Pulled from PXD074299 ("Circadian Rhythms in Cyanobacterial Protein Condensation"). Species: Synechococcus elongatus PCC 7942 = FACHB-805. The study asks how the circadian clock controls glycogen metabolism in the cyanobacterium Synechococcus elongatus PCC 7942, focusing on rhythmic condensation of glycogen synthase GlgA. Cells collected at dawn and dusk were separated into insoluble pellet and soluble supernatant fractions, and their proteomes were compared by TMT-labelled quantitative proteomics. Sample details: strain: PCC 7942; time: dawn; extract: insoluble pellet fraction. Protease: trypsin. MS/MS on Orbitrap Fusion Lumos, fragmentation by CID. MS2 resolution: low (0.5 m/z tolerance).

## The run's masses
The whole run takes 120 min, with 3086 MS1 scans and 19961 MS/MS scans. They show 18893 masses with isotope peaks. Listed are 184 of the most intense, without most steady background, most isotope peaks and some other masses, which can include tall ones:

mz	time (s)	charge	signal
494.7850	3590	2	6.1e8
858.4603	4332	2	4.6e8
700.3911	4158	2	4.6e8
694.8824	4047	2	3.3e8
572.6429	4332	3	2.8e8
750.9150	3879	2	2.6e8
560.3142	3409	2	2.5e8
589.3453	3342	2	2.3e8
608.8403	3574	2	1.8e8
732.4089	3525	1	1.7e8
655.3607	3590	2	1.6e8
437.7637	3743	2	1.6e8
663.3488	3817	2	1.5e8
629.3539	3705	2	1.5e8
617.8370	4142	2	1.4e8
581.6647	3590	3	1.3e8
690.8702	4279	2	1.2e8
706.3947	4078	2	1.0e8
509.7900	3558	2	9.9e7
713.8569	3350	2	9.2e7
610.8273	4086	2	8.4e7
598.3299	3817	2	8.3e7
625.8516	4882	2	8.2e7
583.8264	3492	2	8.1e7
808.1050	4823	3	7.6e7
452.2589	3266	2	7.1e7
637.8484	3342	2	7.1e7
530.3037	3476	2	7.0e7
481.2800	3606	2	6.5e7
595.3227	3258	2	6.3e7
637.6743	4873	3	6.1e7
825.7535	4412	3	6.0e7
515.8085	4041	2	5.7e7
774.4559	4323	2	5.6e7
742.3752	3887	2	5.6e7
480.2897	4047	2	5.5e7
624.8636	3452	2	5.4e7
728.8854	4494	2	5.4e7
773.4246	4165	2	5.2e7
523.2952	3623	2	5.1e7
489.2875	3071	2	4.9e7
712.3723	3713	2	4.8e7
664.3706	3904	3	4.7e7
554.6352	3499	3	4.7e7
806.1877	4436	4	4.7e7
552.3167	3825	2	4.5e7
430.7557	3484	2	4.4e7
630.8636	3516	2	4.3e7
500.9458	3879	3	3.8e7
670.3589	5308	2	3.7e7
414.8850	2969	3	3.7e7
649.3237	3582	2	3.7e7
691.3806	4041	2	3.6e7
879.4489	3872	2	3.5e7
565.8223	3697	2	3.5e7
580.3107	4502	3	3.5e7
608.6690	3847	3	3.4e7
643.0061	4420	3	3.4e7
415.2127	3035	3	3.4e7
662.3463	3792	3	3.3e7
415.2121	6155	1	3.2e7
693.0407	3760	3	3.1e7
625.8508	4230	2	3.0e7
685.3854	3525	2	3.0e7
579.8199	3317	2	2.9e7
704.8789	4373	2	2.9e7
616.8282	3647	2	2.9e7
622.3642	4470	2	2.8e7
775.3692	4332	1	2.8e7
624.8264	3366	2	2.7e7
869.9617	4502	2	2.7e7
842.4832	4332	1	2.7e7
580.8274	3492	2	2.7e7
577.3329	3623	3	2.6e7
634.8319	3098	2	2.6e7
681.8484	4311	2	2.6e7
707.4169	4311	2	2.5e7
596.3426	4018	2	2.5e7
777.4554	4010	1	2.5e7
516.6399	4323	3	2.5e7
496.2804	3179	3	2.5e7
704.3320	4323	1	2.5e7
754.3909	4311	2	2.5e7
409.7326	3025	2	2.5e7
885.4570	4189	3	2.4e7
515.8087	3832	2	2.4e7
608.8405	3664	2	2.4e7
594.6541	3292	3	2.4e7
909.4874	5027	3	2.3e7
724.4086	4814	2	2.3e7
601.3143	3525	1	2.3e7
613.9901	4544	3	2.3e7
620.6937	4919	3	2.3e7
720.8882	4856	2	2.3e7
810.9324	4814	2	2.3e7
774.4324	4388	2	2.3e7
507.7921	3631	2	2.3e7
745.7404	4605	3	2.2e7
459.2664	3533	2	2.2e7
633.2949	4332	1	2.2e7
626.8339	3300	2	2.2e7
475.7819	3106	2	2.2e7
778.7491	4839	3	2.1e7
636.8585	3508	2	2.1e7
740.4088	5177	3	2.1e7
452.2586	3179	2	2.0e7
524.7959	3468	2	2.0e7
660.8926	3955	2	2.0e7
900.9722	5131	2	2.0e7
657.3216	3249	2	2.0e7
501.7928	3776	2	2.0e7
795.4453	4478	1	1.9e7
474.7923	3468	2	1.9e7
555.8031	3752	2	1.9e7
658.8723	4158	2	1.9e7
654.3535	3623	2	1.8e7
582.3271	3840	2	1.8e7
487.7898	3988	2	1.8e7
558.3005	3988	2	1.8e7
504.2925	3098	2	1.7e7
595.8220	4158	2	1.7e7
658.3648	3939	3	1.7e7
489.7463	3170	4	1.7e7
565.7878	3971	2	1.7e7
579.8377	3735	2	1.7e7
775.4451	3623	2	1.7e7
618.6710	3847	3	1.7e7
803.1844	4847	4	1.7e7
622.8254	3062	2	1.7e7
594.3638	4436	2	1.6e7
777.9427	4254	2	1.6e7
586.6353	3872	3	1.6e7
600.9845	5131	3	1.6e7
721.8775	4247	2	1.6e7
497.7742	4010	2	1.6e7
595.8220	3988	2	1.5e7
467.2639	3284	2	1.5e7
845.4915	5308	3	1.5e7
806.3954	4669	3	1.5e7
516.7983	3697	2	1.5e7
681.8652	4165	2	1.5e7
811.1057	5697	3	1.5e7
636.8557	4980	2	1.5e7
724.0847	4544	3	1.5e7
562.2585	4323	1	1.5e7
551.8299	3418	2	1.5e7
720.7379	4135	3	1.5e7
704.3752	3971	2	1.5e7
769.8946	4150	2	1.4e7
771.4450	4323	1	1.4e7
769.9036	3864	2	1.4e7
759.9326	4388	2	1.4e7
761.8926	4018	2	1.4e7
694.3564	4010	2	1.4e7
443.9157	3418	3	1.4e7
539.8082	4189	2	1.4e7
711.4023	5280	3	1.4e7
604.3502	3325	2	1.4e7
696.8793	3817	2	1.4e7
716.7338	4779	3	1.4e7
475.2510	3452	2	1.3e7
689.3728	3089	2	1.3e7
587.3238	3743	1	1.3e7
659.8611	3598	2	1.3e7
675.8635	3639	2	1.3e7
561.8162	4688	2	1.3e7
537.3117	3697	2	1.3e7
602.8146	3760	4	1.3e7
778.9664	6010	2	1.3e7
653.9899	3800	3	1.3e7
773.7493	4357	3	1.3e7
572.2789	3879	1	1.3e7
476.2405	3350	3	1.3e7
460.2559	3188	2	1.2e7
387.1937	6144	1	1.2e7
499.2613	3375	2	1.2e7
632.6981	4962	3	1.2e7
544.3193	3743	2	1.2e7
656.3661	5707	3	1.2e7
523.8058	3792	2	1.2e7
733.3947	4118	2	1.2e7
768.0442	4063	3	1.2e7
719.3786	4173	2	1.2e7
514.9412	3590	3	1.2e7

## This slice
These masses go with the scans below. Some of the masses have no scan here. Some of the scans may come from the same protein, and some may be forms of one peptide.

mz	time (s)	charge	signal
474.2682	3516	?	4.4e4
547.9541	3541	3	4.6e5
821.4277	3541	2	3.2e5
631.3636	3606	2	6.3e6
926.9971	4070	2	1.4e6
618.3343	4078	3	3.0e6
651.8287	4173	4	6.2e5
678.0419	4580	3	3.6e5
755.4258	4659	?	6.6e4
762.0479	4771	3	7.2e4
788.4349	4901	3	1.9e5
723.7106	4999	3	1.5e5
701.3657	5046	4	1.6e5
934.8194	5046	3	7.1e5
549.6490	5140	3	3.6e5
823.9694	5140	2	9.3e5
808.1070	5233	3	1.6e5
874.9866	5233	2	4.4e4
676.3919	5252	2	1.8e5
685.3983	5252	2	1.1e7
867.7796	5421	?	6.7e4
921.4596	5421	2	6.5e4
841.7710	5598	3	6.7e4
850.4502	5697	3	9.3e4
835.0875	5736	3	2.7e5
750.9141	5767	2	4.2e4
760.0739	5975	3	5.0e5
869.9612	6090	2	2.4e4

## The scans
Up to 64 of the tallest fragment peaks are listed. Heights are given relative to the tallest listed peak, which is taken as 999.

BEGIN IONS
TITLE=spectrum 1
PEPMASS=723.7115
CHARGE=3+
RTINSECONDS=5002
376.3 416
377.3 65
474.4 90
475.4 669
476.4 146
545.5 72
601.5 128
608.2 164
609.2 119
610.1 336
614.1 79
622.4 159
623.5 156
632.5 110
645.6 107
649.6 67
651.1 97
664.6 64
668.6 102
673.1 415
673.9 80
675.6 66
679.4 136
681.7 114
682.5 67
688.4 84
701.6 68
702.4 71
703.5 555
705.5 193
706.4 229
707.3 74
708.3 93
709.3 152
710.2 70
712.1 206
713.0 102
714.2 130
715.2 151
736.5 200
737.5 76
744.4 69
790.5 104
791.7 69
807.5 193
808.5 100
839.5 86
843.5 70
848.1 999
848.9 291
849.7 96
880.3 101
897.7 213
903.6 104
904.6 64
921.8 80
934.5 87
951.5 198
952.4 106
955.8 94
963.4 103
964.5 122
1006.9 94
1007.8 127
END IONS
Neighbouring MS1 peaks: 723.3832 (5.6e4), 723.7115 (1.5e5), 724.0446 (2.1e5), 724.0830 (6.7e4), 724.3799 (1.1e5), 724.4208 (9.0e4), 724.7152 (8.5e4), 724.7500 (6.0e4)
Peak assignments: {"376.3": "y1 +K(tmt)", "475.4": "y2 +V", "622.4": "y3 +F", "736.5": "y4 +N", "807.5": "y5 +A", "610.1": "y9(2+)", "645.6": "y10(2+) +A", "964.5": "y15(2+)", "951.5": "b8", "632.5": "b11(2+) +PNT", "848.1": "b15(2+)", "897.7": "b16(2+) +V", "790.5": "y5-17", "673.1": "b12-18(2+)", "377.3": "y1 M+1", "737.5": "y4 M+1", "791.7": "y5-17 M+1", "808.5": "y5 M+1", "952.4": "b8 M+1"}
Candidate: LQFFDNDAPNTVANFVK(tmt) (0.99)
Source protein: Peptidyl-prolyl cis-trans isomerase (rot, P29820)

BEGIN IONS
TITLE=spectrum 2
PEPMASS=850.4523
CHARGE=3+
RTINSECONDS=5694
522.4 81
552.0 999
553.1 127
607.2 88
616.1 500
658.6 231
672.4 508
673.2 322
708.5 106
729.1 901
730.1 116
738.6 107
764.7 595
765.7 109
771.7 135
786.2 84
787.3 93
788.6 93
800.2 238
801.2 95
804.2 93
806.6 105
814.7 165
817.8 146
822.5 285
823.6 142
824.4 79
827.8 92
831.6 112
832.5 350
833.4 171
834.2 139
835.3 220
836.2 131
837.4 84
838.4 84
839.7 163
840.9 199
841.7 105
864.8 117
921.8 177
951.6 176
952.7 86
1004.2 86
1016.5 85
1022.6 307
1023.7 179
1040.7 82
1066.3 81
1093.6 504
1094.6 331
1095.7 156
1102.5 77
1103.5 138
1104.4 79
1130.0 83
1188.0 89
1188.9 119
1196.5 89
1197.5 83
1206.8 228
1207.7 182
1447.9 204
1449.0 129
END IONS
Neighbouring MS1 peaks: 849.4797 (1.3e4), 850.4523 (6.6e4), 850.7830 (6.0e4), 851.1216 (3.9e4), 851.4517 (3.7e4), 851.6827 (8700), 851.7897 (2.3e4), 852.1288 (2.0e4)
Peak assignments: {"522.4": "y4", "708.5": "y5 +W", "822.5": "y6 +N", "951.6": "y7 +E", "1022.6": "y8 +A", "1093.6": "y9 +A", "1206.8": "y10 +I", "1447.9": "y12 +QL", "1103.5": "y18(2+)", "1102.5": "b7", "552.0": "b7(2+)", "616.1": "b8(2+) +Q", "672.4": "b9(2+) +L", "729.1": "b10(2+) +I", "764.7": "b11(2+) +A", "800.2": "b12(2+) +A", "864.8": "b13(2+) +E", "921.8": "b14(2+) +N", "823.6": "y6 M+1", "952.7": "y7 M+1", "1023.7": "y8 M+1", "1094.6": "y9 M+1", "1207.7": "y10 M+1", "1449.0": "y12 M+1"}
Candidate: (tmt)-DRFPELDQLIAAENWTFVR (0.99)
Source protein: Photosystem II protein PsbQ (Synpcc7942_1678, Q31ML1)

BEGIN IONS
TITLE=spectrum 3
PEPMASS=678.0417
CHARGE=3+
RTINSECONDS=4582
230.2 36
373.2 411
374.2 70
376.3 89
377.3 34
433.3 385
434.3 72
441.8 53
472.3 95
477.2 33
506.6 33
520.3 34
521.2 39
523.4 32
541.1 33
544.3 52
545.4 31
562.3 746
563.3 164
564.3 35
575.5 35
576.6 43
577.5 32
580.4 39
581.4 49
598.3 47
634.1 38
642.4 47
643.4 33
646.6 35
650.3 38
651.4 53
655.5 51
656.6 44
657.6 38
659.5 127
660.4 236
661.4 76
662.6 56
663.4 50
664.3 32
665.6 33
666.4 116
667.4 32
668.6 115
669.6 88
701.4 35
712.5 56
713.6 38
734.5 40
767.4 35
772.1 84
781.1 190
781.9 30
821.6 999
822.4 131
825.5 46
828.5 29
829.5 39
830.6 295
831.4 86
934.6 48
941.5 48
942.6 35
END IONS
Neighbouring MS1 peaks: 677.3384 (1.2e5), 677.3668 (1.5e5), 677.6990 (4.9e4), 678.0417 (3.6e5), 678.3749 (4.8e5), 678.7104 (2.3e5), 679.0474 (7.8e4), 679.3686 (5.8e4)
Peak assignments: {"373.2": "y3 +PTR", "472.3": "y4 +V", "701.4": "y6 +QT", "598.3": "b4", "828.5": "b6 +TE", "941.5": "b7 +I", "666.4": "b11(2+)", "781.1": "b13(2+) +QT", "580.4": "b4-18", "772.1": "b13-18(2+)", "821.6": "b14-18(2+)", "830.6": "b14(2+) or y7", "374.2": "y3 M+1", "942.6": "b7 M+1"}
Candidate: (tmt)-LAALTEISSSEQTVPTR (0.90)
Source protein: Ribosome-binding ATPase YchF (ychF, Q31QT3)

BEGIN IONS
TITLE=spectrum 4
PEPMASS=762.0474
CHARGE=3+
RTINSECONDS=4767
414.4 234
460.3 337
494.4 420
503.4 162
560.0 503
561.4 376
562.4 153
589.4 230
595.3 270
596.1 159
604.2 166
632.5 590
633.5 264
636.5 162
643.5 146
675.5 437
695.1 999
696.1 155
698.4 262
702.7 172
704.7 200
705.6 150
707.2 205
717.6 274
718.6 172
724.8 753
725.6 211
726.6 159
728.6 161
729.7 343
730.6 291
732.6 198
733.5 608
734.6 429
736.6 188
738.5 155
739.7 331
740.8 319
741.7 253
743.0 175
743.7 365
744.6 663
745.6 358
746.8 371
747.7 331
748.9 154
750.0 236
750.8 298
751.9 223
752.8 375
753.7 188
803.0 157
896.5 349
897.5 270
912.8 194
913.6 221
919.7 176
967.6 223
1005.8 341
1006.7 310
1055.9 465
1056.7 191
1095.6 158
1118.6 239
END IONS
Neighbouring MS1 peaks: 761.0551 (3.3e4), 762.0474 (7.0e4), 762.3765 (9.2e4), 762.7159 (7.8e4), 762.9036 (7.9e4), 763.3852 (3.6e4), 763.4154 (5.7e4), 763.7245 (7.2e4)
Peak assignments: {"460.3": "y3 +WVR", "589.4": "y4 +E", "736.6": "y5 +F", "896.5": "y6 +C(cam)", "967.6": "y7 +A", "1095.6": "y8 +Q", "732.6": "b5", "1118.6": "b9", "560.0": "b9(2+)", "595.3": "b10(2+) +A", "695.1": "b12(2+) +QA", "1055.9": "b17(2+)", "1005.8": "b8 or b16(2+)"}
Candidate: (tmt)-ADQTSTTAIAQAC(cam)FEWVR (0.90)
Source protein: Transglutaminase-like domain-containing protein (Synpcc7942_0705, Q31QD2)

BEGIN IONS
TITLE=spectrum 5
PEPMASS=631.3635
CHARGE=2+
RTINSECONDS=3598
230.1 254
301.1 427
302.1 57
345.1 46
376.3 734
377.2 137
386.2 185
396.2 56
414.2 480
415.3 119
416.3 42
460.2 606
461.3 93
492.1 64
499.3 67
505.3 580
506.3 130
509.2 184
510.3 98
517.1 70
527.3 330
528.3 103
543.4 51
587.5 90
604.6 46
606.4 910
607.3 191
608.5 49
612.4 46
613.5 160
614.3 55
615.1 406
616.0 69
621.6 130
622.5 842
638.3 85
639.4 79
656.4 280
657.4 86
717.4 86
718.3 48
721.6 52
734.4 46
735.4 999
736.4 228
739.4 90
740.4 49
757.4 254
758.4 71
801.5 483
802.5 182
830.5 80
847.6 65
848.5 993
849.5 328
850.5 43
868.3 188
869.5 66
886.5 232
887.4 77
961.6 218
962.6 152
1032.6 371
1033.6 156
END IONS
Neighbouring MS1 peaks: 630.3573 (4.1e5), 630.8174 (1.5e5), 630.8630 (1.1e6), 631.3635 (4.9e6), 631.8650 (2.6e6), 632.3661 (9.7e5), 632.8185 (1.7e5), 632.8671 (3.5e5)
Peak assignments: {"376.3": "y1 +K(tmt)", "505.3": "y2 +E", "606.4": "y3 +T", "735.4": "y4 +E", "848.5": "y5 +L", "961.6": "y6 +I", "1032.6": "y7 +A", "230.1": "b2 +TQ", "301.1": "b3 +A", "414.2": "b4 +I", "527.3": "b5 +L", "656.4": "b6 +E", "757.4": "b7 +T", "886.5": "b8 +E", "717.4": "y4-18", "830.5": "y5-18", "396.2": "b4-18", "509.2": "b5-18", "638.3": "b6-18", "739.4": "b7-18", "868.3": "b8-18", "386.2": "a4", "499.3": "a5", "622.5": "parent-18(2+)", "377.2": "y1 M+1", "415.3": "b4 M+1", "506.3": "y2 M+1", "528.3": "b5 M+1", "607.3": "y3 M+1", "657.4": "b6 M+1", "736.4": "y4 M+1", "758.4": "b7 M+1", "849.5": "y5 M+1", "887.4": "b8 M+1", "962.6": "y6 M+1", "1033.6": "y7 M+1"}
Candidate: TQAILETEK(tmt) (0.99)
Source protein: Peptidyl-prolyl cis-trans isomerase (rot, P29820)

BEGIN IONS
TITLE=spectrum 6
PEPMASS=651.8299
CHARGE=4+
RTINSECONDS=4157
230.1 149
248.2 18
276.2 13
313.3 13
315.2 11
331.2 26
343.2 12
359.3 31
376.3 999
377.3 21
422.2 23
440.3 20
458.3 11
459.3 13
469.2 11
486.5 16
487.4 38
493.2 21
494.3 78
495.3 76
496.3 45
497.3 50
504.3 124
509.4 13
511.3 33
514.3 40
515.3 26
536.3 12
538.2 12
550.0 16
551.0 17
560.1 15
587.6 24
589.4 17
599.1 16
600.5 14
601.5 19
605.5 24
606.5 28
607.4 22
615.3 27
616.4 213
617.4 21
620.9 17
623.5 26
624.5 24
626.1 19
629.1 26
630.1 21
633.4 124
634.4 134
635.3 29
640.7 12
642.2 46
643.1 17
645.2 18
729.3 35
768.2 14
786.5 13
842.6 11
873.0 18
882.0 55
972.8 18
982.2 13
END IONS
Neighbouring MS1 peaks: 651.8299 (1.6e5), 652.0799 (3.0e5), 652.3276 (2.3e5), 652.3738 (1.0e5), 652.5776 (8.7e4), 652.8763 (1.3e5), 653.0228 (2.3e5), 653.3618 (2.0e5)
Peak assignments: {"511.3": "y5", "642.2": "y6 +M", "493.2": "y5-18", "494.3": "y5-17", "643.1": "y6 M+1"}
Candidate: (tmt)-IPC(cam)EINDNPHLAGTLSMAHAGR at M+1 (0.25); or (tmt)-IPC(cam)EINDN(deam)PHLAGTLSMAHAGR (0.15); or (tmt)-IPC(cam)EIN(deam)DNPHLAGTLSMAHAGR (0.10)
Source protein: Peptidyl-prolyl cis-trans isomerase (rot, P29820), if the peptide is right

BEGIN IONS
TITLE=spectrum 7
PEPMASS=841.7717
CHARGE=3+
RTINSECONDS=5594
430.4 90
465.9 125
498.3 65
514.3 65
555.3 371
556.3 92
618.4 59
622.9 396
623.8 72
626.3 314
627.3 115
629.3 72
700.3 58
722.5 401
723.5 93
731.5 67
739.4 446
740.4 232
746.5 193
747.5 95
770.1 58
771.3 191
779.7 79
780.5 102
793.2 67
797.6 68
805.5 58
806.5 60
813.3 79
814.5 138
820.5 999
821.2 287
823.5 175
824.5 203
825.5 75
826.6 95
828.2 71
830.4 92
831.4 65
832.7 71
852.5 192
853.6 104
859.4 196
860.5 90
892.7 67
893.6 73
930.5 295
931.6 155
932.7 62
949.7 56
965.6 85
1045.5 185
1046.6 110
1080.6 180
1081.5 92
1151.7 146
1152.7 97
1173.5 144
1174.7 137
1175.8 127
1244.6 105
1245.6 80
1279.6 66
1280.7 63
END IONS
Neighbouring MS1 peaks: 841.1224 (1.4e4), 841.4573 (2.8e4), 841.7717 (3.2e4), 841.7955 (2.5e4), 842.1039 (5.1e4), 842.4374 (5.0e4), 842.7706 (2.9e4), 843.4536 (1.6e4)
Peak assignments: {"498.3": "y3 +WHR", "555.3": "y4 +G", "626.3": "y5 +A", "739.4": "y6 +L", "852.5": "y7 +I", "965.6": "y8 +L", "1080.6": "y9 +D", "1151.7": "y10 +A", "1279.6": "y11 +Q", "797.6": "y14(2+) +DQA", "618.4": "b3 +(tmt)-DLC(cam)", "746.5": "b4 +Q", "859.4": "b5 +L", "930.5": "b6 +A", "465.9": "b6(2+)", "1045.5": "b7 +D", "1173.5": "b8 +Q", "1244.6": "b9 +A", "622.9": "b9(2+)", "722.5": "b11(2+) +QA", "949.7": "b15(2+)", "430.4": "b5(2+) or a2", "556.3": "y4 M+1", "627.3": "y5 M+1", "740.4": "y6 M+1", "747.5": "b4 M+1", "853.6": "y7 M+1", "860.5": "b5 M+1", "931.6": "b6 M+1", "1046.6": "b7 M+1", "1081.5": "y9 M+1", "1152.7": "y10 M+1", "1245.6": "b9 M+1", "1280.7": "y11 M+1"}
Candidate: (tmt)-DLC(cam)QLADQAQADLILAGWHR (0.99)
Source protein: Na+/H+ antiporter (NaH1, Q6VYY4)

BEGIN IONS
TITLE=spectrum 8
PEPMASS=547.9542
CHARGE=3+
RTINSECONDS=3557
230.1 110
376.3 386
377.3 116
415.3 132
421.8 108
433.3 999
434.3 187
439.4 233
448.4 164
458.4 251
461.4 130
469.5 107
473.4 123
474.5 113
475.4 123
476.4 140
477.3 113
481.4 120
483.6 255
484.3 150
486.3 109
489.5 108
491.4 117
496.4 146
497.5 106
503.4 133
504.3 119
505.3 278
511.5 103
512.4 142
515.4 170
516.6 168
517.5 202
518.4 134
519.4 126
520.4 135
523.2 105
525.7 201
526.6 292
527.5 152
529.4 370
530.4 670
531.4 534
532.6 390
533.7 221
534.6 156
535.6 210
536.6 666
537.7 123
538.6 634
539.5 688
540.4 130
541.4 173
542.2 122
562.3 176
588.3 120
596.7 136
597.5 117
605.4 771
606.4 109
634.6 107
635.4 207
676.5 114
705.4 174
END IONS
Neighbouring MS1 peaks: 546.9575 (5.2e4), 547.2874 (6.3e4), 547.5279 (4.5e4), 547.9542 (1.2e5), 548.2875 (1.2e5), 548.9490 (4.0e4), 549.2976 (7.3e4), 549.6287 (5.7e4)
Peak assignments: {"376.3": "y1 +K(tmt)", "433.3": "y2 +G", "562.3": "y3 +E", "676.5": "y4 +N", "448.4": "b7(2+)", "605.4": "b10(2+) +ANE", "377.3": "y1 M+1", "434.3": "y2 M+1"}
Candidate: (tmt)-DATFSSGANEGK(tmt) (0.99)
Source protein: Probable porin major outer membrane protein (Synpcc7942_1607, Q9KHA8)

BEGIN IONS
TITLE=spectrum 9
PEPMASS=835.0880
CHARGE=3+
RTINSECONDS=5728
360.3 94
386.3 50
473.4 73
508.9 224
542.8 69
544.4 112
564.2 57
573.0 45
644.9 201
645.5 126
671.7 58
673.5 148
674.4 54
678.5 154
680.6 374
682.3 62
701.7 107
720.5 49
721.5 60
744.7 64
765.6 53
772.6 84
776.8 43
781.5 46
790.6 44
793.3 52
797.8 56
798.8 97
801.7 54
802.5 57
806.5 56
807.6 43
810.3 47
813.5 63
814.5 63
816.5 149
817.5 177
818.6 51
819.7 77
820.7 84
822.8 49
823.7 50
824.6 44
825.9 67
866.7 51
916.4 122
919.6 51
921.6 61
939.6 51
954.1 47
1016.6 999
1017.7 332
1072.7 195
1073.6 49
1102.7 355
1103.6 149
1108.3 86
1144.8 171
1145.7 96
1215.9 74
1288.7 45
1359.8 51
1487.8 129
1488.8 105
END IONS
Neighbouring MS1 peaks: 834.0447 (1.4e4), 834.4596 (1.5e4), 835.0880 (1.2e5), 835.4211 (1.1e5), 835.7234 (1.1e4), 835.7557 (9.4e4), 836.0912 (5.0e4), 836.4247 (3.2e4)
Peak assignments: {"360.3": "y3 +ANR", "473.4": "y4 +L", "544.4": "y5 +A", "673.5": "y6 +E", "772.6": "y7 +V", "919.6": "y8 +F", "508.9": "y9(2+) +P", "1144.8": "y10 +Q", "573.0": "y10(2+)", "701.7": "y12(2+) +WA", "678.5": "b4", "765.6": "b5 +S", "939.6": "b7 +SS", "1102.7": "b8 +Y", "1288.7": "b9 +W", "644.9": "b9(2+)", "1359.8": "b10 +A", "680.6": "b10(2+)", "1487.8": "b11 +Q", "744.7": "b11(2+)", "866.7": "b13(2+) +PF", "916.4": "b14(2+) +V", "1072.7": "b17(2+) +EAL", "1108.3": "b18(2+) +A", "817.5": "y14-18(2+)", "954.1": "y17-18(2+)", "921.6": "b7-18", "674.4": "y6 M+1", "1103.6": "b8 M+1", "1145.7": "y10 M+1", "1488.8": "b11 M+1"}
Candidate: (tmt)-FSDVSSSYWAQPFVEALANR (0.99)
Source protein: SLH domain-containing protein (sek0027, Q8GMR4)

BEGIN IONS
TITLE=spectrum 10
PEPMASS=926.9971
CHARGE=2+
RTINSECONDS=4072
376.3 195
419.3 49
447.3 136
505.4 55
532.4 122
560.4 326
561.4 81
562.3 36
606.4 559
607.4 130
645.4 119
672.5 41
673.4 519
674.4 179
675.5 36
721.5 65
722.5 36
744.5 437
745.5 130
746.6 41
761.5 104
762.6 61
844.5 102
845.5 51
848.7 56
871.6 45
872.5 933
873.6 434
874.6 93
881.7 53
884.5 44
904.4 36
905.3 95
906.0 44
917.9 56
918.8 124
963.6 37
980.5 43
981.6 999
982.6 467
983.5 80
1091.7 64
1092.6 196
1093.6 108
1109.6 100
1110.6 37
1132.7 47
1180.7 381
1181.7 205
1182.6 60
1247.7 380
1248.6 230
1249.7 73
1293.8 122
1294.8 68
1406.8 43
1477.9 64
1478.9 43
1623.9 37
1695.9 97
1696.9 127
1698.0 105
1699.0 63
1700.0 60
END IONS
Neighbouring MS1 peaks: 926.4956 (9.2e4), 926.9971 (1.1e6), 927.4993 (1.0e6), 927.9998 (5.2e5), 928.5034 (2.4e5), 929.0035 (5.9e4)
Peak assignments: {"376.3": "y1 +K(tmt)", "505.4": "y2 +E", "606.4": "y3 +T", "721.5": "y4 +D", "884.5": "y5 +Y", "981.6": "y6 +P", "1109.6": "y7 +Q", "1180.7": "y8 +A", "1293.8": "y9 +I", "1406.8": "y10 +L", "447.3": "b2 +(tmt)-GC(cam)", "560.4": "b3 +L", "673.4": "b4 +I", "744.5": "b5 +A", "872.5": "b6 +Q", "1132.7": "b8 +PY", "1247.7": "b9 +D", "1477.9": "b11 +TE", "963.6": "y6-18", "1091.7": "y7-18", "1092.6": "y7-17", "419.3": "a2", "532.4": "a3", "645.4": "a4", "844.5": "a6", "561.4": "b3 M+1", "607.4": "y3 M+1", "674.4": "b4 M+1", "722.5": "y4 M+1", "745.5": "b5 M+1", "873.6": "b6 M+1", "982.6": "y6 M+1", "1093.6": "y7-17 M+1", "1110.6": "y7 M+1", "1181.7": "y8 M+1", "1248.6": "b9 M+1", "1294.8": "y9 M+1", "1478.9": "b11 M+1"}
Candidate: (tmt)-GC(cam)LIAQPYDTEK(tmt) (0.99)
Source protein: Glycine--tRNA ligase alpha subunit (glyQ, Q31KD2)

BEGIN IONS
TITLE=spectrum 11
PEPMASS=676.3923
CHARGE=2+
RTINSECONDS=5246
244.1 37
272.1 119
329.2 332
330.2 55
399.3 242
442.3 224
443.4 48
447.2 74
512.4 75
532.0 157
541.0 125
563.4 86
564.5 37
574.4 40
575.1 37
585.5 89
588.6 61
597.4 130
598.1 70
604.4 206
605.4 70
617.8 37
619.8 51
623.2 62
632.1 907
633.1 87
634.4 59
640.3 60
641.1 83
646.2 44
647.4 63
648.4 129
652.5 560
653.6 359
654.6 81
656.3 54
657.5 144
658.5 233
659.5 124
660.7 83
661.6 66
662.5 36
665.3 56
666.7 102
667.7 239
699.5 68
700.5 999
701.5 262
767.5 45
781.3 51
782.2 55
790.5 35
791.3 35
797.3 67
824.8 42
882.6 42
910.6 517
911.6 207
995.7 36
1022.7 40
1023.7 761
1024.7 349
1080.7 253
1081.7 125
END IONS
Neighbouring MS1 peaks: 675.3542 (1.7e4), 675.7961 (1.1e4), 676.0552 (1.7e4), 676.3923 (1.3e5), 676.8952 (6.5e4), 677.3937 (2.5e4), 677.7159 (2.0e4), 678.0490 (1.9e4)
Peak assignments: {"272.1": "y3 +LS(-h2o)A", "329.2": "y4 +G", "442.3": "y5 +L", "652.5": "y7 +PL", "767.5": "y8 +D", "585.5": "b4", "700.5": "b5 +D", "910.6": "b7 +PL", "1023.7": "b8 +L", "1080.7": "b9 +G", "634.4": "y7-18", "882.6": "a7", "995.7": "a8", "667.7": "parent-18(2+)", "443.4": "y5 M+1", "701.5": "b5 M+1", "911.6": "b7 M+1", "1024.7": "b8 M+1", "1081.7": "b9 M+1"}
Candidate: (tmt)-QGGLDPLLGLS(-h2o)A (0.90)
Source protein: Glutaredoxin (Synpcc7942_2323, Q31KR6)

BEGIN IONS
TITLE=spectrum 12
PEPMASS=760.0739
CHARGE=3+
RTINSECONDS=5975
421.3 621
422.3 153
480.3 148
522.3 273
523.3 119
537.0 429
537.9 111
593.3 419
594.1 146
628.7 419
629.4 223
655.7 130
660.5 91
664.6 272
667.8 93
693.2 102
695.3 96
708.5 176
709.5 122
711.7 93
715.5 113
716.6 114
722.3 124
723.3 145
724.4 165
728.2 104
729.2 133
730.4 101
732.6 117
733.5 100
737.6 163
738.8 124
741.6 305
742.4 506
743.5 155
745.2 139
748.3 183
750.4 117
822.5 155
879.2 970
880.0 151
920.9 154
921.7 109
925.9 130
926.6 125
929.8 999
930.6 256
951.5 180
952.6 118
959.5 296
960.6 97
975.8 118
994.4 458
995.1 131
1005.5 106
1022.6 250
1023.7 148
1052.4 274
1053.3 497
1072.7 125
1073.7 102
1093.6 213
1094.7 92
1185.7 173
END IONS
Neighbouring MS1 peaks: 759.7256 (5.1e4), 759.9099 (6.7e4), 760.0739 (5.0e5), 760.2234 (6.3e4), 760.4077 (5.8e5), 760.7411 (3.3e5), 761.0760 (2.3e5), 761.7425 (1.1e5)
Against scan 2, this peptide measures about 271.14 Da lighter. Recurring here: that scan's y4, y5, y6, y7, y8 and y9. Moved by the same mass, divided by the ion's charge: that scan's b9(2+) to 537.0 (b7(2+) here), b10(2+) to 593.3 (b8(2+) here), b11(2+) to 628.7 (b9(2+) here), b12(2+) to 664.6 (b10(2+) here), b13(2+) to 729.2 (b11(2+) here).
Peak assignments: {"421.3": "y3 +FVR", "522.3": "y4 +T", "708.5": "y5 +W", "822.5": "y6 +N", "951.5": "y7 +E", "1022.6": "y8 +A", "1093.6": "y9 +A", "660.5": "y11(2+) +LI", "724.4": "y12(2+) +Q", "959.5": "b6", "1072.7": "b7 +L", "537.0": "b7(2+)", "1185.7": "b8 +I", "593.3": "b8(2+)", "628.7": "b9(2+) +A", "664.6": "b10(2+) +A", "729.2": "b11(2+) +E", "879.2": "b13(2+) +NW", "929.8": "b14(2+) +T", "994.4": "b15-18(2+)", "422.3": "y3 M+1", "523.3": "y4 M+1", "952.6": "y7 M+1", "960.6": "b6 M+1", "1023.7": "y8 M+1", "1073.7": "b7 M+1", "1094.7": "y9 M+1"}
Candidate: (tmt)-FPELDQLIAAENWTFVR (0.99)
Source protein: Photosystem II protein PsbQ (Synpcc7942_1678, Q31ML1)

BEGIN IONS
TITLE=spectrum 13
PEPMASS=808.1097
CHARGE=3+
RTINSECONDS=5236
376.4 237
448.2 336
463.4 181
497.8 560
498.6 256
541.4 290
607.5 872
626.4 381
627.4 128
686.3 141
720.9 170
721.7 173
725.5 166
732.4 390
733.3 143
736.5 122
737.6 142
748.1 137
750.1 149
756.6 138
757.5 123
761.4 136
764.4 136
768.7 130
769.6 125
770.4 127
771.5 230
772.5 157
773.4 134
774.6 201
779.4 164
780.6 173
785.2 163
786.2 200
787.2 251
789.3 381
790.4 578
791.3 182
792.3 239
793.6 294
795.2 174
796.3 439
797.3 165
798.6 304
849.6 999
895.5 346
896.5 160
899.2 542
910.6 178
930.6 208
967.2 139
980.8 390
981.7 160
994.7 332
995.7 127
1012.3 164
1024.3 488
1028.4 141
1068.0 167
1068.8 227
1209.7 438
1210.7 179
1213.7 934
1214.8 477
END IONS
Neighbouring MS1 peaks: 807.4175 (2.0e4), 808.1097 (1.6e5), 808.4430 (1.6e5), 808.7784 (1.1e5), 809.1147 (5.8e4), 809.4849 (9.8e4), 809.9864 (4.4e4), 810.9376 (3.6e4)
Peak assignments: {"930.6": "y8", "1213.7": "y11 +PSV", "607.5": "y11(2+)", "764.4": "y14(2+) +VSQ", "732.4": "b4", "994.7": "b6 +YV", "1209.7": "b8 +SQ", "910.6": "b14-18(2+)", "967.2": "b15-18(2+)", "895.5": "b5 or y16(2+)", "733.3": "b4 M+1", "995.7": "b6 M+1", "1210.7": "b8 M+1", "1214.8": "y11 M+1"}
Candidate: (tmt)-FQQVYVSQPSVEDTIAILR (0.90)
Source protein: Chaperone protein ClpB 2 (clpB2, O34209)

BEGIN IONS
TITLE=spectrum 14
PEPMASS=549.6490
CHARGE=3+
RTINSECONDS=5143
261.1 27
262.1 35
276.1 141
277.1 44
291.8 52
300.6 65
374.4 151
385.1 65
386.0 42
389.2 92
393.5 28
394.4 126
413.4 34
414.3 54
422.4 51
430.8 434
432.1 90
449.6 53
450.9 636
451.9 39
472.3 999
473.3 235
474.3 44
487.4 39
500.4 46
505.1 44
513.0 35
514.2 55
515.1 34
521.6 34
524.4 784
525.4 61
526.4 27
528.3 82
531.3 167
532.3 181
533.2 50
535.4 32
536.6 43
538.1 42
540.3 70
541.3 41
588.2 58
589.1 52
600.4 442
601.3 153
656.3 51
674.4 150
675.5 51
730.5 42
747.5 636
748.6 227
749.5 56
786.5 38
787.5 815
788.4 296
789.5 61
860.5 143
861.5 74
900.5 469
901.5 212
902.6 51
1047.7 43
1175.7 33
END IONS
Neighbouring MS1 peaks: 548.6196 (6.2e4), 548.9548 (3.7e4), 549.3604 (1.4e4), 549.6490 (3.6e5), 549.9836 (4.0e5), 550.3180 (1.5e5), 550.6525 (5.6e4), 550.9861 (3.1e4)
Peak assignments: {"262.1": "y2 +SR", "472.3": "y4 +PL", "600.4": "y5 +Q", "300.6": "y5(2+)", "747.5": "y6 +F", "374.4": "y6(2+)", "860.5": "y7 +L", "430.8": "y7(2+)", "487.4": "y8(2+) +I", "674.4": "b4", "787.5": "b5 +I", "394.4": "b5(2+)", "900.5": "b6 +L", "450.9": "b6(2+)", "1047.7": "b7 +F", "524.4": "b7(2+)", "1175.7": "b8 +Q", "473.3": "y4 M+1", "601.3": "y5 M+1", "675.5": "b4 M+1", "748.6": "y6 M+1", "788.4": "b5 M+1", "861.5": "y7 M+1", "901.5": "b6 M+1"}
Candidate: (tmt)-IDDTILFQPLSR (0.99)
Source protein: Chaperone protein ClpB 2 (clpB2, O34209)

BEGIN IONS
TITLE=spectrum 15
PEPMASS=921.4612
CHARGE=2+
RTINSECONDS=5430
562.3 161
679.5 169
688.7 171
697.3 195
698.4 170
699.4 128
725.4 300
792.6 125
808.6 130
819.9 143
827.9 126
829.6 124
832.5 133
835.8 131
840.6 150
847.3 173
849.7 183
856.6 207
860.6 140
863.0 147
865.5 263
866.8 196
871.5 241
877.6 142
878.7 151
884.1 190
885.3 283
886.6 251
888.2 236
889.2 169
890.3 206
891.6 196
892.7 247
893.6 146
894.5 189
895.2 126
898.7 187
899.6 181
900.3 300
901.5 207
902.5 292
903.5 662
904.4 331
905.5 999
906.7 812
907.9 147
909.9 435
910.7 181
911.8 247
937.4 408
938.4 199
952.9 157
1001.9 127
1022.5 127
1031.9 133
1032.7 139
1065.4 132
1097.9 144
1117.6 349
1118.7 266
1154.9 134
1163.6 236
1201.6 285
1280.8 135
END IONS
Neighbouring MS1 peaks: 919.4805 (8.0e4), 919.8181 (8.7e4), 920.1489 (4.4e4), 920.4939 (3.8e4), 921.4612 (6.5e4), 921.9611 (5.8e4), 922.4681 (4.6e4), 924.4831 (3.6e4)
Peak assignments: {"679.5": "y5", "792.6": "y6 +L", "905.5": "y7 +L", "1117.6": "y9 +PD", "1280.8": "y10 +Y", "562.3": "b3 +(tmt)-DGC(cam)", "725.4": "b4 +Y", "937.4": "b6 +PD", "1163.6": "b8 +LL", "938.4": "b6 M+1", "1118.7": "y9 M+1"}
Candidate: (tmt)-DGC(cam)YPDLLPYLMR (0.90)
Source protein: adenosine deaminase (Synpcc7942_2410, Q31KH9)

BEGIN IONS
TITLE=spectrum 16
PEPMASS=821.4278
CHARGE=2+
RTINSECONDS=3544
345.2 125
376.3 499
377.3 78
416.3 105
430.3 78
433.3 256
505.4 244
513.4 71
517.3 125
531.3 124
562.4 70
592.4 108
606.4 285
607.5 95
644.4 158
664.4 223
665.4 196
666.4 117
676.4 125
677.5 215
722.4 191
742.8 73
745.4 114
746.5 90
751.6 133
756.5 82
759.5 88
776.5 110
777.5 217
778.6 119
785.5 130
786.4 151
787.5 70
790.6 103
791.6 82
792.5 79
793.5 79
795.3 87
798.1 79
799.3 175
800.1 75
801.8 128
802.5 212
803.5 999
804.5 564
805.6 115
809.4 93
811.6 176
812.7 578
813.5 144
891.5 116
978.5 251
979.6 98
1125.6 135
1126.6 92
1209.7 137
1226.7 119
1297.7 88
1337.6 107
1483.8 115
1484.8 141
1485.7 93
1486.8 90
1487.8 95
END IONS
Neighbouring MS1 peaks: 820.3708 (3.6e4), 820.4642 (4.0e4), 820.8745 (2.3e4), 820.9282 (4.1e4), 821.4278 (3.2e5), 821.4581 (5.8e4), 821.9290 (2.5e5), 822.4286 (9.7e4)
Same neutral mass as scan 8, in a different charge state and at about the same time. Recurring here: scan 8's y1, y2, y3 and y4.
Peak assignments: {"376.3": "y1 +K(tmt)", "433.3": "y2 +G", "562.4": "y3 +E", "676.4": "y4 +N", "804.5": "y6 +GA", "891.5": "y7 +S", "978.5": "y8 +S", "1125.6": "y9 +F", "1226.7": "y10 +T", "1297.7": "y11 +A", "345.2": "b1 +(tmt)-D", "517.3": "b3 +AT", "664.4": "b4 +F", "751.6": "b5 +S", "786.4": "y6-18", "416.3": "b2 or y2-17", "1209.7": "b10 or y10-17", "812.7": "parent-18(2+)", "377.3": "y1 M+1", "805.6": "y6 M+1", "979.6": "y8 M+1", "1126.6": "y9 M+1"}
Candidate: (tmt)-DATFSSGANEGK(tmt) (0.99)
Source protein: Probable porin major outer membrane protein (Synpcc7942_1607, Q9KHA8)

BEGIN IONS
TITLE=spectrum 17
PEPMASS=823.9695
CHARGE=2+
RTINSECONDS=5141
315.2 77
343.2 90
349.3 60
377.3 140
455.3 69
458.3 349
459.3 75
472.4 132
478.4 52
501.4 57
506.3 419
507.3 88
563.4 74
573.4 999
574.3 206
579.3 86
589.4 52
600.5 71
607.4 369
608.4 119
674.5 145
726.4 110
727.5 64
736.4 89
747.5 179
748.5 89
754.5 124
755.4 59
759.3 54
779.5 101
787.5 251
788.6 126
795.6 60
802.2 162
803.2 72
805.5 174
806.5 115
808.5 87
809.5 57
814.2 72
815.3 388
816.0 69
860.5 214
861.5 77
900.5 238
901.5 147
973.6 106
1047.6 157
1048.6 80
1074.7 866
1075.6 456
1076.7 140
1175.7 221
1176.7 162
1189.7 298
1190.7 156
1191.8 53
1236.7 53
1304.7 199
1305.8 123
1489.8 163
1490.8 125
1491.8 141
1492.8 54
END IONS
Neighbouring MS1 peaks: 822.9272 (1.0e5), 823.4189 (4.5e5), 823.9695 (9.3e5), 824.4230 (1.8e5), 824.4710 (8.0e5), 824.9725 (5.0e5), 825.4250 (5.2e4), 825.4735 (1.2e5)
The same neutral mass as scan 14, in a different charge state and at about the same time. Recurring here: that scan's b5, b6, b7, b8, y4, y5, y6 and y7.
Peak assignments: {"472.4": "y4", "600.5": "y5 +Q", "747.5": "y6 +F", "860.5": "y7 +L", "973.6": "y8 +I", "1074.7": "y9 +T", "1189.7": "y10 +D", "1304.7": "y11 +D", "343.2": "b1 +(tmt)-I", "458.3": "b2 +D", "573.4": "b3 +D", "674.5": "b4 +T", "787.5": "b5 +I", "900.5": "b6 +L", "1047.6": "b7 +F", "1175.7": "b8 +Q", "455.3": "y4-17", "478.4": "y8-18(2+)", "315.2": "a1", "815.3": "parent-18(2+)", "459.3": "b2 M+1", "574.3": "b3 M+1", "748.5": "y6 M+1", "788.6": "b5 M+1", "861.5": "y7 M+1", "901.5": "b6 M+1", "1048.6": "b7 M+1", "1075.6": "y9 M+1", "1176.7": "b8 M+1", "1190.7": "y10 M+1", "1305.8": "y11 M+1"}
Candidate: (tmt)-IDDTILFQPLSR (0.99)
Source protein: Chaperone protein ClpB 2 (clpB2, O34209)

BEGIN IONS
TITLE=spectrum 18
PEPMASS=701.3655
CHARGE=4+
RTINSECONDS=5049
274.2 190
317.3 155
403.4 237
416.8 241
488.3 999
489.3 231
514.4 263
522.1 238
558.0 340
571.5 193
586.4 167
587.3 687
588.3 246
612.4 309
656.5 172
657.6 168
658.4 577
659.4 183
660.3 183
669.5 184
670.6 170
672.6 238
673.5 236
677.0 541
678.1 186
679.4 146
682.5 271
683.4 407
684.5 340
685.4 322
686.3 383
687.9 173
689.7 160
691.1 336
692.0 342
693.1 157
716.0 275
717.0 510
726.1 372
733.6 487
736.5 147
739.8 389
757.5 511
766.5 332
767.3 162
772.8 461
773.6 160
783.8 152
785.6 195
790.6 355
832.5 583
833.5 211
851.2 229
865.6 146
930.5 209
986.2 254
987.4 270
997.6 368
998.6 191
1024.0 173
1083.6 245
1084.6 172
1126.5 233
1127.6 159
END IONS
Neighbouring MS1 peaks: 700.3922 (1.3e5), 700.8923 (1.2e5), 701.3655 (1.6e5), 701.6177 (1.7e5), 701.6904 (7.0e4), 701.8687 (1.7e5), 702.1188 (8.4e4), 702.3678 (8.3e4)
Peak assignments: {"488.3": "y4", "587.3": "y5 +V", "658.4": "y6 +A", "757.5": "y7 +V", "1126.5": "y11", "612.4": "y12(2+) +P", "677.0": "y13(2+) +E", "733.6": "y14(2+) +I", "783.8": "y15(2+) +T", "986.2": "y18(2+) +PFC(cam)", "571.5": "b4", "832.5": "b6 +NF", "790.6": "b12(2+)", "489.3": "y4 M+1", "588.3": "y5 M+1", "659.4": "y6 M+1", "833.5": "b6 M+1", "1127.6": "y11 M+1"}
Candidate: (tmt)-AQAANFPFC(cam)TIEPNVGVVAVPDTR (0.99)
Source protein: Ribosome-binding ATPase YchF (ychF, Q31QT3)

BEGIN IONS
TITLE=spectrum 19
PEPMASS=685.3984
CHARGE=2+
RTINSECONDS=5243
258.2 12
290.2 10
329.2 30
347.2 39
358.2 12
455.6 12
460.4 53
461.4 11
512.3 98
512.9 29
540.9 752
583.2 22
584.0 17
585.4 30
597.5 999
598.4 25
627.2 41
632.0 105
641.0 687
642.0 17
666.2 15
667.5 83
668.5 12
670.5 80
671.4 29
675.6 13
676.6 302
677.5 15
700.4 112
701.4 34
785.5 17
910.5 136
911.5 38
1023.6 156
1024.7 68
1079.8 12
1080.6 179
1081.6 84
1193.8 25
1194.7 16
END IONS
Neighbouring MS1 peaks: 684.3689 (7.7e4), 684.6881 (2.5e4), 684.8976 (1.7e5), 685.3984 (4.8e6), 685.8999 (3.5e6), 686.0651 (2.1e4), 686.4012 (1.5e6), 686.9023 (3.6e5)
Against scan 11, this peptide measures about 18.01 Da heavier. The peaks in common include that scan's b4, b5, b7, b8 and b9. Moved by the same mass: that scan's y3 to 290.2, y4 to 347.2, y5 to 460.4, y7 to 670.5.
Peak assignments: {"290.2": "y3 +LSA", "347.2": "y4 +G", "460.4": "y5 +L", "670.5": "y7 +PL", "358.2": "b1 +(tmt)-Q", "585.4": "b4 +GGL", "700.4": "b5 +D", "910.5": "b7 +PL", "1023.6": "b8 +L", "1080.6": "b9 +G", "1193.8": "b10 +L", "329.2": "y4-18", "676.6": "parent-18(2+)", "461.4": "y5 M+1", "671.4": "y7 M+1", "701.4": "b5 M+1", "911.5": "b7 M+1", "1024.7": "b8 M+1", "1081.6": "b9 M+1", "1194.7": "b10 M+1"}
Candidate: (tmt)-QGGLDPLLGLSA (0.99)
Source protein: Glutaredoxin (Synpcc7942_2323, Q31KR6)

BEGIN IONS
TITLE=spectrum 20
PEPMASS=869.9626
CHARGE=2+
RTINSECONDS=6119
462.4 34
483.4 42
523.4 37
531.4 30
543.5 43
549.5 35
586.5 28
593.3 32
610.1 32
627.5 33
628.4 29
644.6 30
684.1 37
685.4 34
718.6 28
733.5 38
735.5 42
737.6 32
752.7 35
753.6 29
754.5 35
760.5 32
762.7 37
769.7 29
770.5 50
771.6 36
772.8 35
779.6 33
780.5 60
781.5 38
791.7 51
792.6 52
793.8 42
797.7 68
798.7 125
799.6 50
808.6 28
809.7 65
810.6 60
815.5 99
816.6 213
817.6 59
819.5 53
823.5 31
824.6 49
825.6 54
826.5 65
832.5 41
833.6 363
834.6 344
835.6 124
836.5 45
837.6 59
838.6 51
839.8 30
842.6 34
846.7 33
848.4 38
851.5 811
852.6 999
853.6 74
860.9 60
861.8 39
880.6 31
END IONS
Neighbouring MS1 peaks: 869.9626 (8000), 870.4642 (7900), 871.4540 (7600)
Peak assignments: -
Candidate: not identified

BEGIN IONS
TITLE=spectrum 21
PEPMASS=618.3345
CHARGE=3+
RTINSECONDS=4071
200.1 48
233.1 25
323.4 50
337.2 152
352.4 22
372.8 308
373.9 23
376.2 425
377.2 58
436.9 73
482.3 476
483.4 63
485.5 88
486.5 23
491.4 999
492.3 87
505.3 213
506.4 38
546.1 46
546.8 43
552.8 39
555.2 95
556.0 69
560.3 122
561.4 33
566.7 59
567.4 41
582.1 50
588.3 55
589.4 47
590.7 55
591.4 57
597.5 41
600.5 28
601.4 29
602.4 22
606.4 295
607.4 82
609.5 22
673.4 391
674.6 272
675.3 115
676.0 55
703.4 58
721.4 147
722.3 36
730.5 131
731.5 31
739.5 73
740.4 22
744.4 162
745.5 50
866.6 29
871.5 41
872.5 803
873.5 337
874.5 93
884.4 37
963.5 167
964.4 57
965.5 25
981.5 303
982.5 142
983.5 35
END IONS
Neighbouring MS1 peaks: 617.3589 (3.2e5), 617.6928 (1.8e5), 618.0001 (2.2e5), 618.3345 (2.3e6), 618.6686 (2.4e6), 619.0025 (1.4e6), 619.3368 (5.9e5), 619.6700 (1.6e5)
The same neutral mass as scan 10, at another charge and at about the same time. Shared peaks include that scan's b5, b6, y1, y2, y3, y4, y5 and y6.
Peak assignments: {"376.2": "y1 +K(tmt)", "505.3": "y2 +E", "606.4": "y3 +T", "721.4": "y4 +D", "884.4": "y5 +Y", "981.5": "y6 +P", "491.4": "y6(2+)", "555.2": "y7(2+) +Q", "560.3": "b3 +(tmt)-GC(cam)L", "673.4": "b4 +I", "337.2": "b4(2+)", "744.4": "b5 +A", "372.8": "b5(2+)", "872.5": "b6 +Q", "436.9": "b6(2+)", "485.5": "b7(2+) +P", "674.6": "b10(2+) +YDT", "739.5": "b11(2+) +E", "703.4": "y4-18", "963.5": "y6-18", "482.3": "y6-18(2+)", "730.5": "b11-18(2+)", "377.2": "y1 M+1", "506.4": "y2 M+1", "561.4": "b3 M+1", "607.4": "y3 M+1", "722.3": "y4 M+1", "745.5": "b5 M+1", "873.5": "b6 M+1", "982.5": "y6 M+1"}
Candidate: (tmt)-GC(cam)LIAQPYDTEK(tmt) (0.99)
Source protein: Glycine--tRNA ligase alpha subunit (glyQ, Q31KD2)

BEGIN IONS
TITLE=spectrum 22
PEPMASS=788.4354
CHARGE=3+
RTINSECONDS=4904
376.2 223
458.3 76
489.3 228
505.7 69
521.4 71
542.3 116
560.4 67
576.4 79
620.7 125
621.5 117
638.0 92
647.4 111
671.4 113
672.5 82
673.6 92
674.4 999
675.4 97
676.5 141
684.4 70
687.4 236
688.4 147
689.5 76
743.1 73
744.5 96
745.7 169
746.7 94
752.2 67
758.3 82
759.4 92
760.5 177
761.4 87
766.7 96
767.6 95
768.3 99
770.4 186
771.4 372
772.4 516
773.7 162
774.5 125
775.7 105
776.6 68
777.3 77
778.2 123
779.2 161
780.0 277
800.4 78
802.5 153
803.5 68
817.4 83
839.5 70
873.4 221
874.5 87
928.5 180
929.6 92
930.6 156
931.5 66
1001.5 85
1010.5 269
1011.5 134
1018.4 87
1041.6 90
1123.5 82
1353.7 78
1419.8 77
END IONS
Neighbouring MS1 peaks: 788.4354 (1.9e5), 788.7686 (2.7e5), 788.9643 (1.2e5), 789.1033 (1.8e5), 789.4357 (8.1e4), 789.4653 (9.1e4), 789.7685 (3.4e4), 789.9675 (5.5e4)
Peak assignments: {"687.4": "y6", "802.5": "y7 +N(deam)", "873.4": "y8 +A", "1010.5": "y9 +H", "505.7": "y9(2+)", "1123.5": "y10 +L", "542.3": "b3 +(tmt)-QAI", "671.4": "b4 +E", "800.4": "b5 +E", "928.5": "b6 +Q", "1041.6": "b7 +I", "620.7": "b9(2+) +QA", "1353.7": "b10 +L", "772.4": "b12-18(2+) or a5", "803.5": "y7 M+1", "874.5": "y8 M+1", "929.6": "b6 M+1", "1011.5": "y9 M+1"}
Candidate: (tmt)-QAIEEQIQALHAN(deam)GQTLLR (0.90)
Source protein: Chaperone protein ClpB 2 (clpB2, O34209)

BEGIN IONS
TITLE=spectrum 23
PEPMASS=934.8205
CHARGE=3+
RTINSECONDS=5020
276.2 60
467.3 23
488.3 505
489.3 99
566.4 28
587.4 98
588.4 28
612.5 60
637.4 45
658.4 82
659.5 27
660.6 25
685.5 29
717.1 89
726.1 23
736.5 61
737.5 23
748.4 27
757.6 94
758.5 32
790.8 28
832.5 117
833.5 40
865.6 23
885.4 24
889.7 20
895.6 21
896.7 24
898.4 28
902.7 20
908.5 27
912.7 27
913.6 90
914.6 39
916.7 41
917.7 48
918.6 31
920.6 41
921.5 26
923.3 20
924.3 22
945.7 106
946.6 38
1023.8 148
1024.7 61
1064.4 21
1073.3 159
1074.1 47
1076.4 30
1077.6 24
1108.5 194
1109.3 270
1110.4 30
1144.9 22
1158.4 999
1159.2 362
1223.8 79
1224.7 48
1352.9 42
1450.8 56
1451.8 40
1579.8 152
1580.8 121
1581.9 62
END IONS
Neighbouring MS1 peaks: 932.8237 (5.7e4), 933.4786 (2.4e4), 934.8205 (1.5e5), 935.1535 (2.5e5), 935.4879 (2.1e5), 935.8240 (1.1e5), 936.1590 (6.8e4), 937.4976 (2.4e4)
Same neutral mass as scan 18, at another charge and at about the same time. The peaks in common include scan 18's b6, y4, y5, y6, y7 and y12(2+).
Peak assignments: {"276.2": "y2 +TR", "488.3": "y4 +PD", "587.4": "y5 +V", "658.4": "y6 +A", "757.6": "y7 +V", "913.6": "y9 +GV", "1223.8": "y12 +PNV", "612.5": "y12(2+)", "1352.9": "y13 +E", "685.5": "b5", "832.5": "b6 +F", "1450.8": "b11", "1579.8": "b12 +E", "945.7": "b15(2+) +PNV", "1023.8": "b17(2+) +GV", "1073.3": "b18(2+) +V", "1158.4": "b20(2+) +AV", "895.6": "y9-18", "1108.5": "b19(2+) or y11-18", "489.3": "y4 M+1", "588.4": "y5 M+1", "659.5": "y6 M+1", "758.5": "y7 M+1", "833.5": "b6 M+1", "914.6": "y9 M+1", "1224.7": "y12 M+1", "1451.8": "b11 M+1", "1580.8": "b12 M+1"}
Candidate: (tmt)-AQAANFPFC(cam)TIEPNVGVVAVPDTR (0.90)
Source protein: Ribosome-binding ATPase YchF (ychF, Q31QT3)

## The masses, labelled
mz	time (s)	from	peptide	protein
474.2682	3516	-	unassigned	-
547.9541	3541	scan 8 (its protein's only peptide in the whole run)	(tmt)-DATFSSGANEGK(tmt)	Probable porin major outer membrane protein (Q9KHA8) (rests on one peptide)
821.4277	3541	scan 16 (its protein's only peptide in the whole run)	(tmt)-DATFSSGANEGK(tmt)	Probable porin major outer membrane protein (Q9KHA8) (rests on one peptide)
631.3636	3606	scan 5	TQAILETEK(tmt)	rot
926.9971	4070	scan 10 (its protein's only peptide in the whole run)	(tmt)-GC(cam)LIAQPYDTEK(tmt)	glyQ (rests on one peptide)
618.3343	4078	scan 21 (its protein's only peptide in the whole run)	(tmt)-GC(cam)LIAQPYDTEK(tmt)	glyQ (rests on one peptide)
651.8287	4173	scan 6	(tmt)-IPC(cam)EINDNPHLAGTLSMAHAGR at M+1 (only a guess)	rot, if the peptide is right
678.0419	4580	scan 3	(tmt)-LAALTEISSSEQTVPTR	ychF
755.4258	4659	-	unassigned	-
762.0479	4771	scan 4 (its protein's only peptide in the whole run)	(tmt)-ADQTSTTAIAQAC(cam)FEWVR	Transglutaminase-like domain-containing protein (Q31QD2) (rests on one peptide)
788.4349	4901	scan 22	(tmt)-QAIEEQIQALHAN(deam)GQTLLR	clpB2
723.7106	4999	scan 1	LQFFDNDAPNTVANFVK(tmt)	rot
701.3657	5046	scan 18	(tmt)-AQAANFPFC(cam)TIEPNVGVVAVPDTR	ychF
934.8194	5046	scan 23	(tmt)-AQAANFPFC(cam)TIEPNVGVVAVPDTR	ychF
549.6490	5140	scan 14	(tmt)-IDDTILFQPLSR	clpB2
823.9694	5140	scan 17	(tmt)-IDDTILFQPLSR	clpB2
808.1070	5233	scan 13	(tmt)-FQQVYVSQPSVEDTIAILR	clpB2
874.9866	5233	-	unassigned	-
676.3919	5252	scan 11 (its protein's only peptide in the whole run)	(tmt)-QGGLDPLLGLS(-h2o)A	Glutaredoxin (Q31KR6) (rests on one peptide)
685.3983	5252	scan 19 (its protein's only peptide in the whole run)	(tmt)-QGGLDPLLGLSA	Glutaredoxin (Q31KR6) (rests on one peptide)
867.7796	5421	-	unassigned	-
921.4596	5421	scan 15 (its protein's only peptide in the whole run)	(tmt)-DGC(cam)YPDLLPYLMR	adenosine deaminase (Q31KH9) (rests on one peptide)
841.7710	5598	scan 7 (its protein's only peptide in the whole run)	(tmt)-DLC(cam)QLADQAQADLILAGWHR	NaH1 (rests on one peptide)
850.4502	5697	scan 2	(tmt)-DRFPELDQLIAAENWTFVR	Photosystem II protein PsbQ (Q31ML1)
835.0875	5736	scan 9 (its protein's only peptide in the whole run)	(tmt)-FSDVSSSYWAQPFVEALANR	SLH domain-containing protein (Q8GMR4) (rests on one peptide)
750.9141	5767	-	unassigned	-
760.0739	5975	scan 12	(tmt)-FPELDQLIAAENWTFVR	Photosystem II protein PsbQ (Q31ML1)
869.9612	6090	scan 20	unassigned	-

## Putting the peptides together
- Scans 1 and 5: 2 peptides of Peptidyl-prolyl cis-trans isomerase (rot, P29820). These scans cover residues 2-10 and 15-31 of its 145 residues. Scan 6 may belong here too.
- Scans 2 and 12: 2 peptides of Photosystem II protein PsbQ (Synpcc7942_1678, Q31ML1). These scans cover residues 85-103 of its 180 residues.
- Scans 3, 18 and 23: 2 peptides of Ribosome-binding ATPase YchF (ychF, Q31QT3). These scans cover residues 27-67 of its 363 residues.
- Scans 13, 14, 17 and 22: 3 peptides of Chaperone protein ClpB 2 (clpB2, O34209). These scans cover residues 339-357, 522-540 and 770-781 of its 895 residues.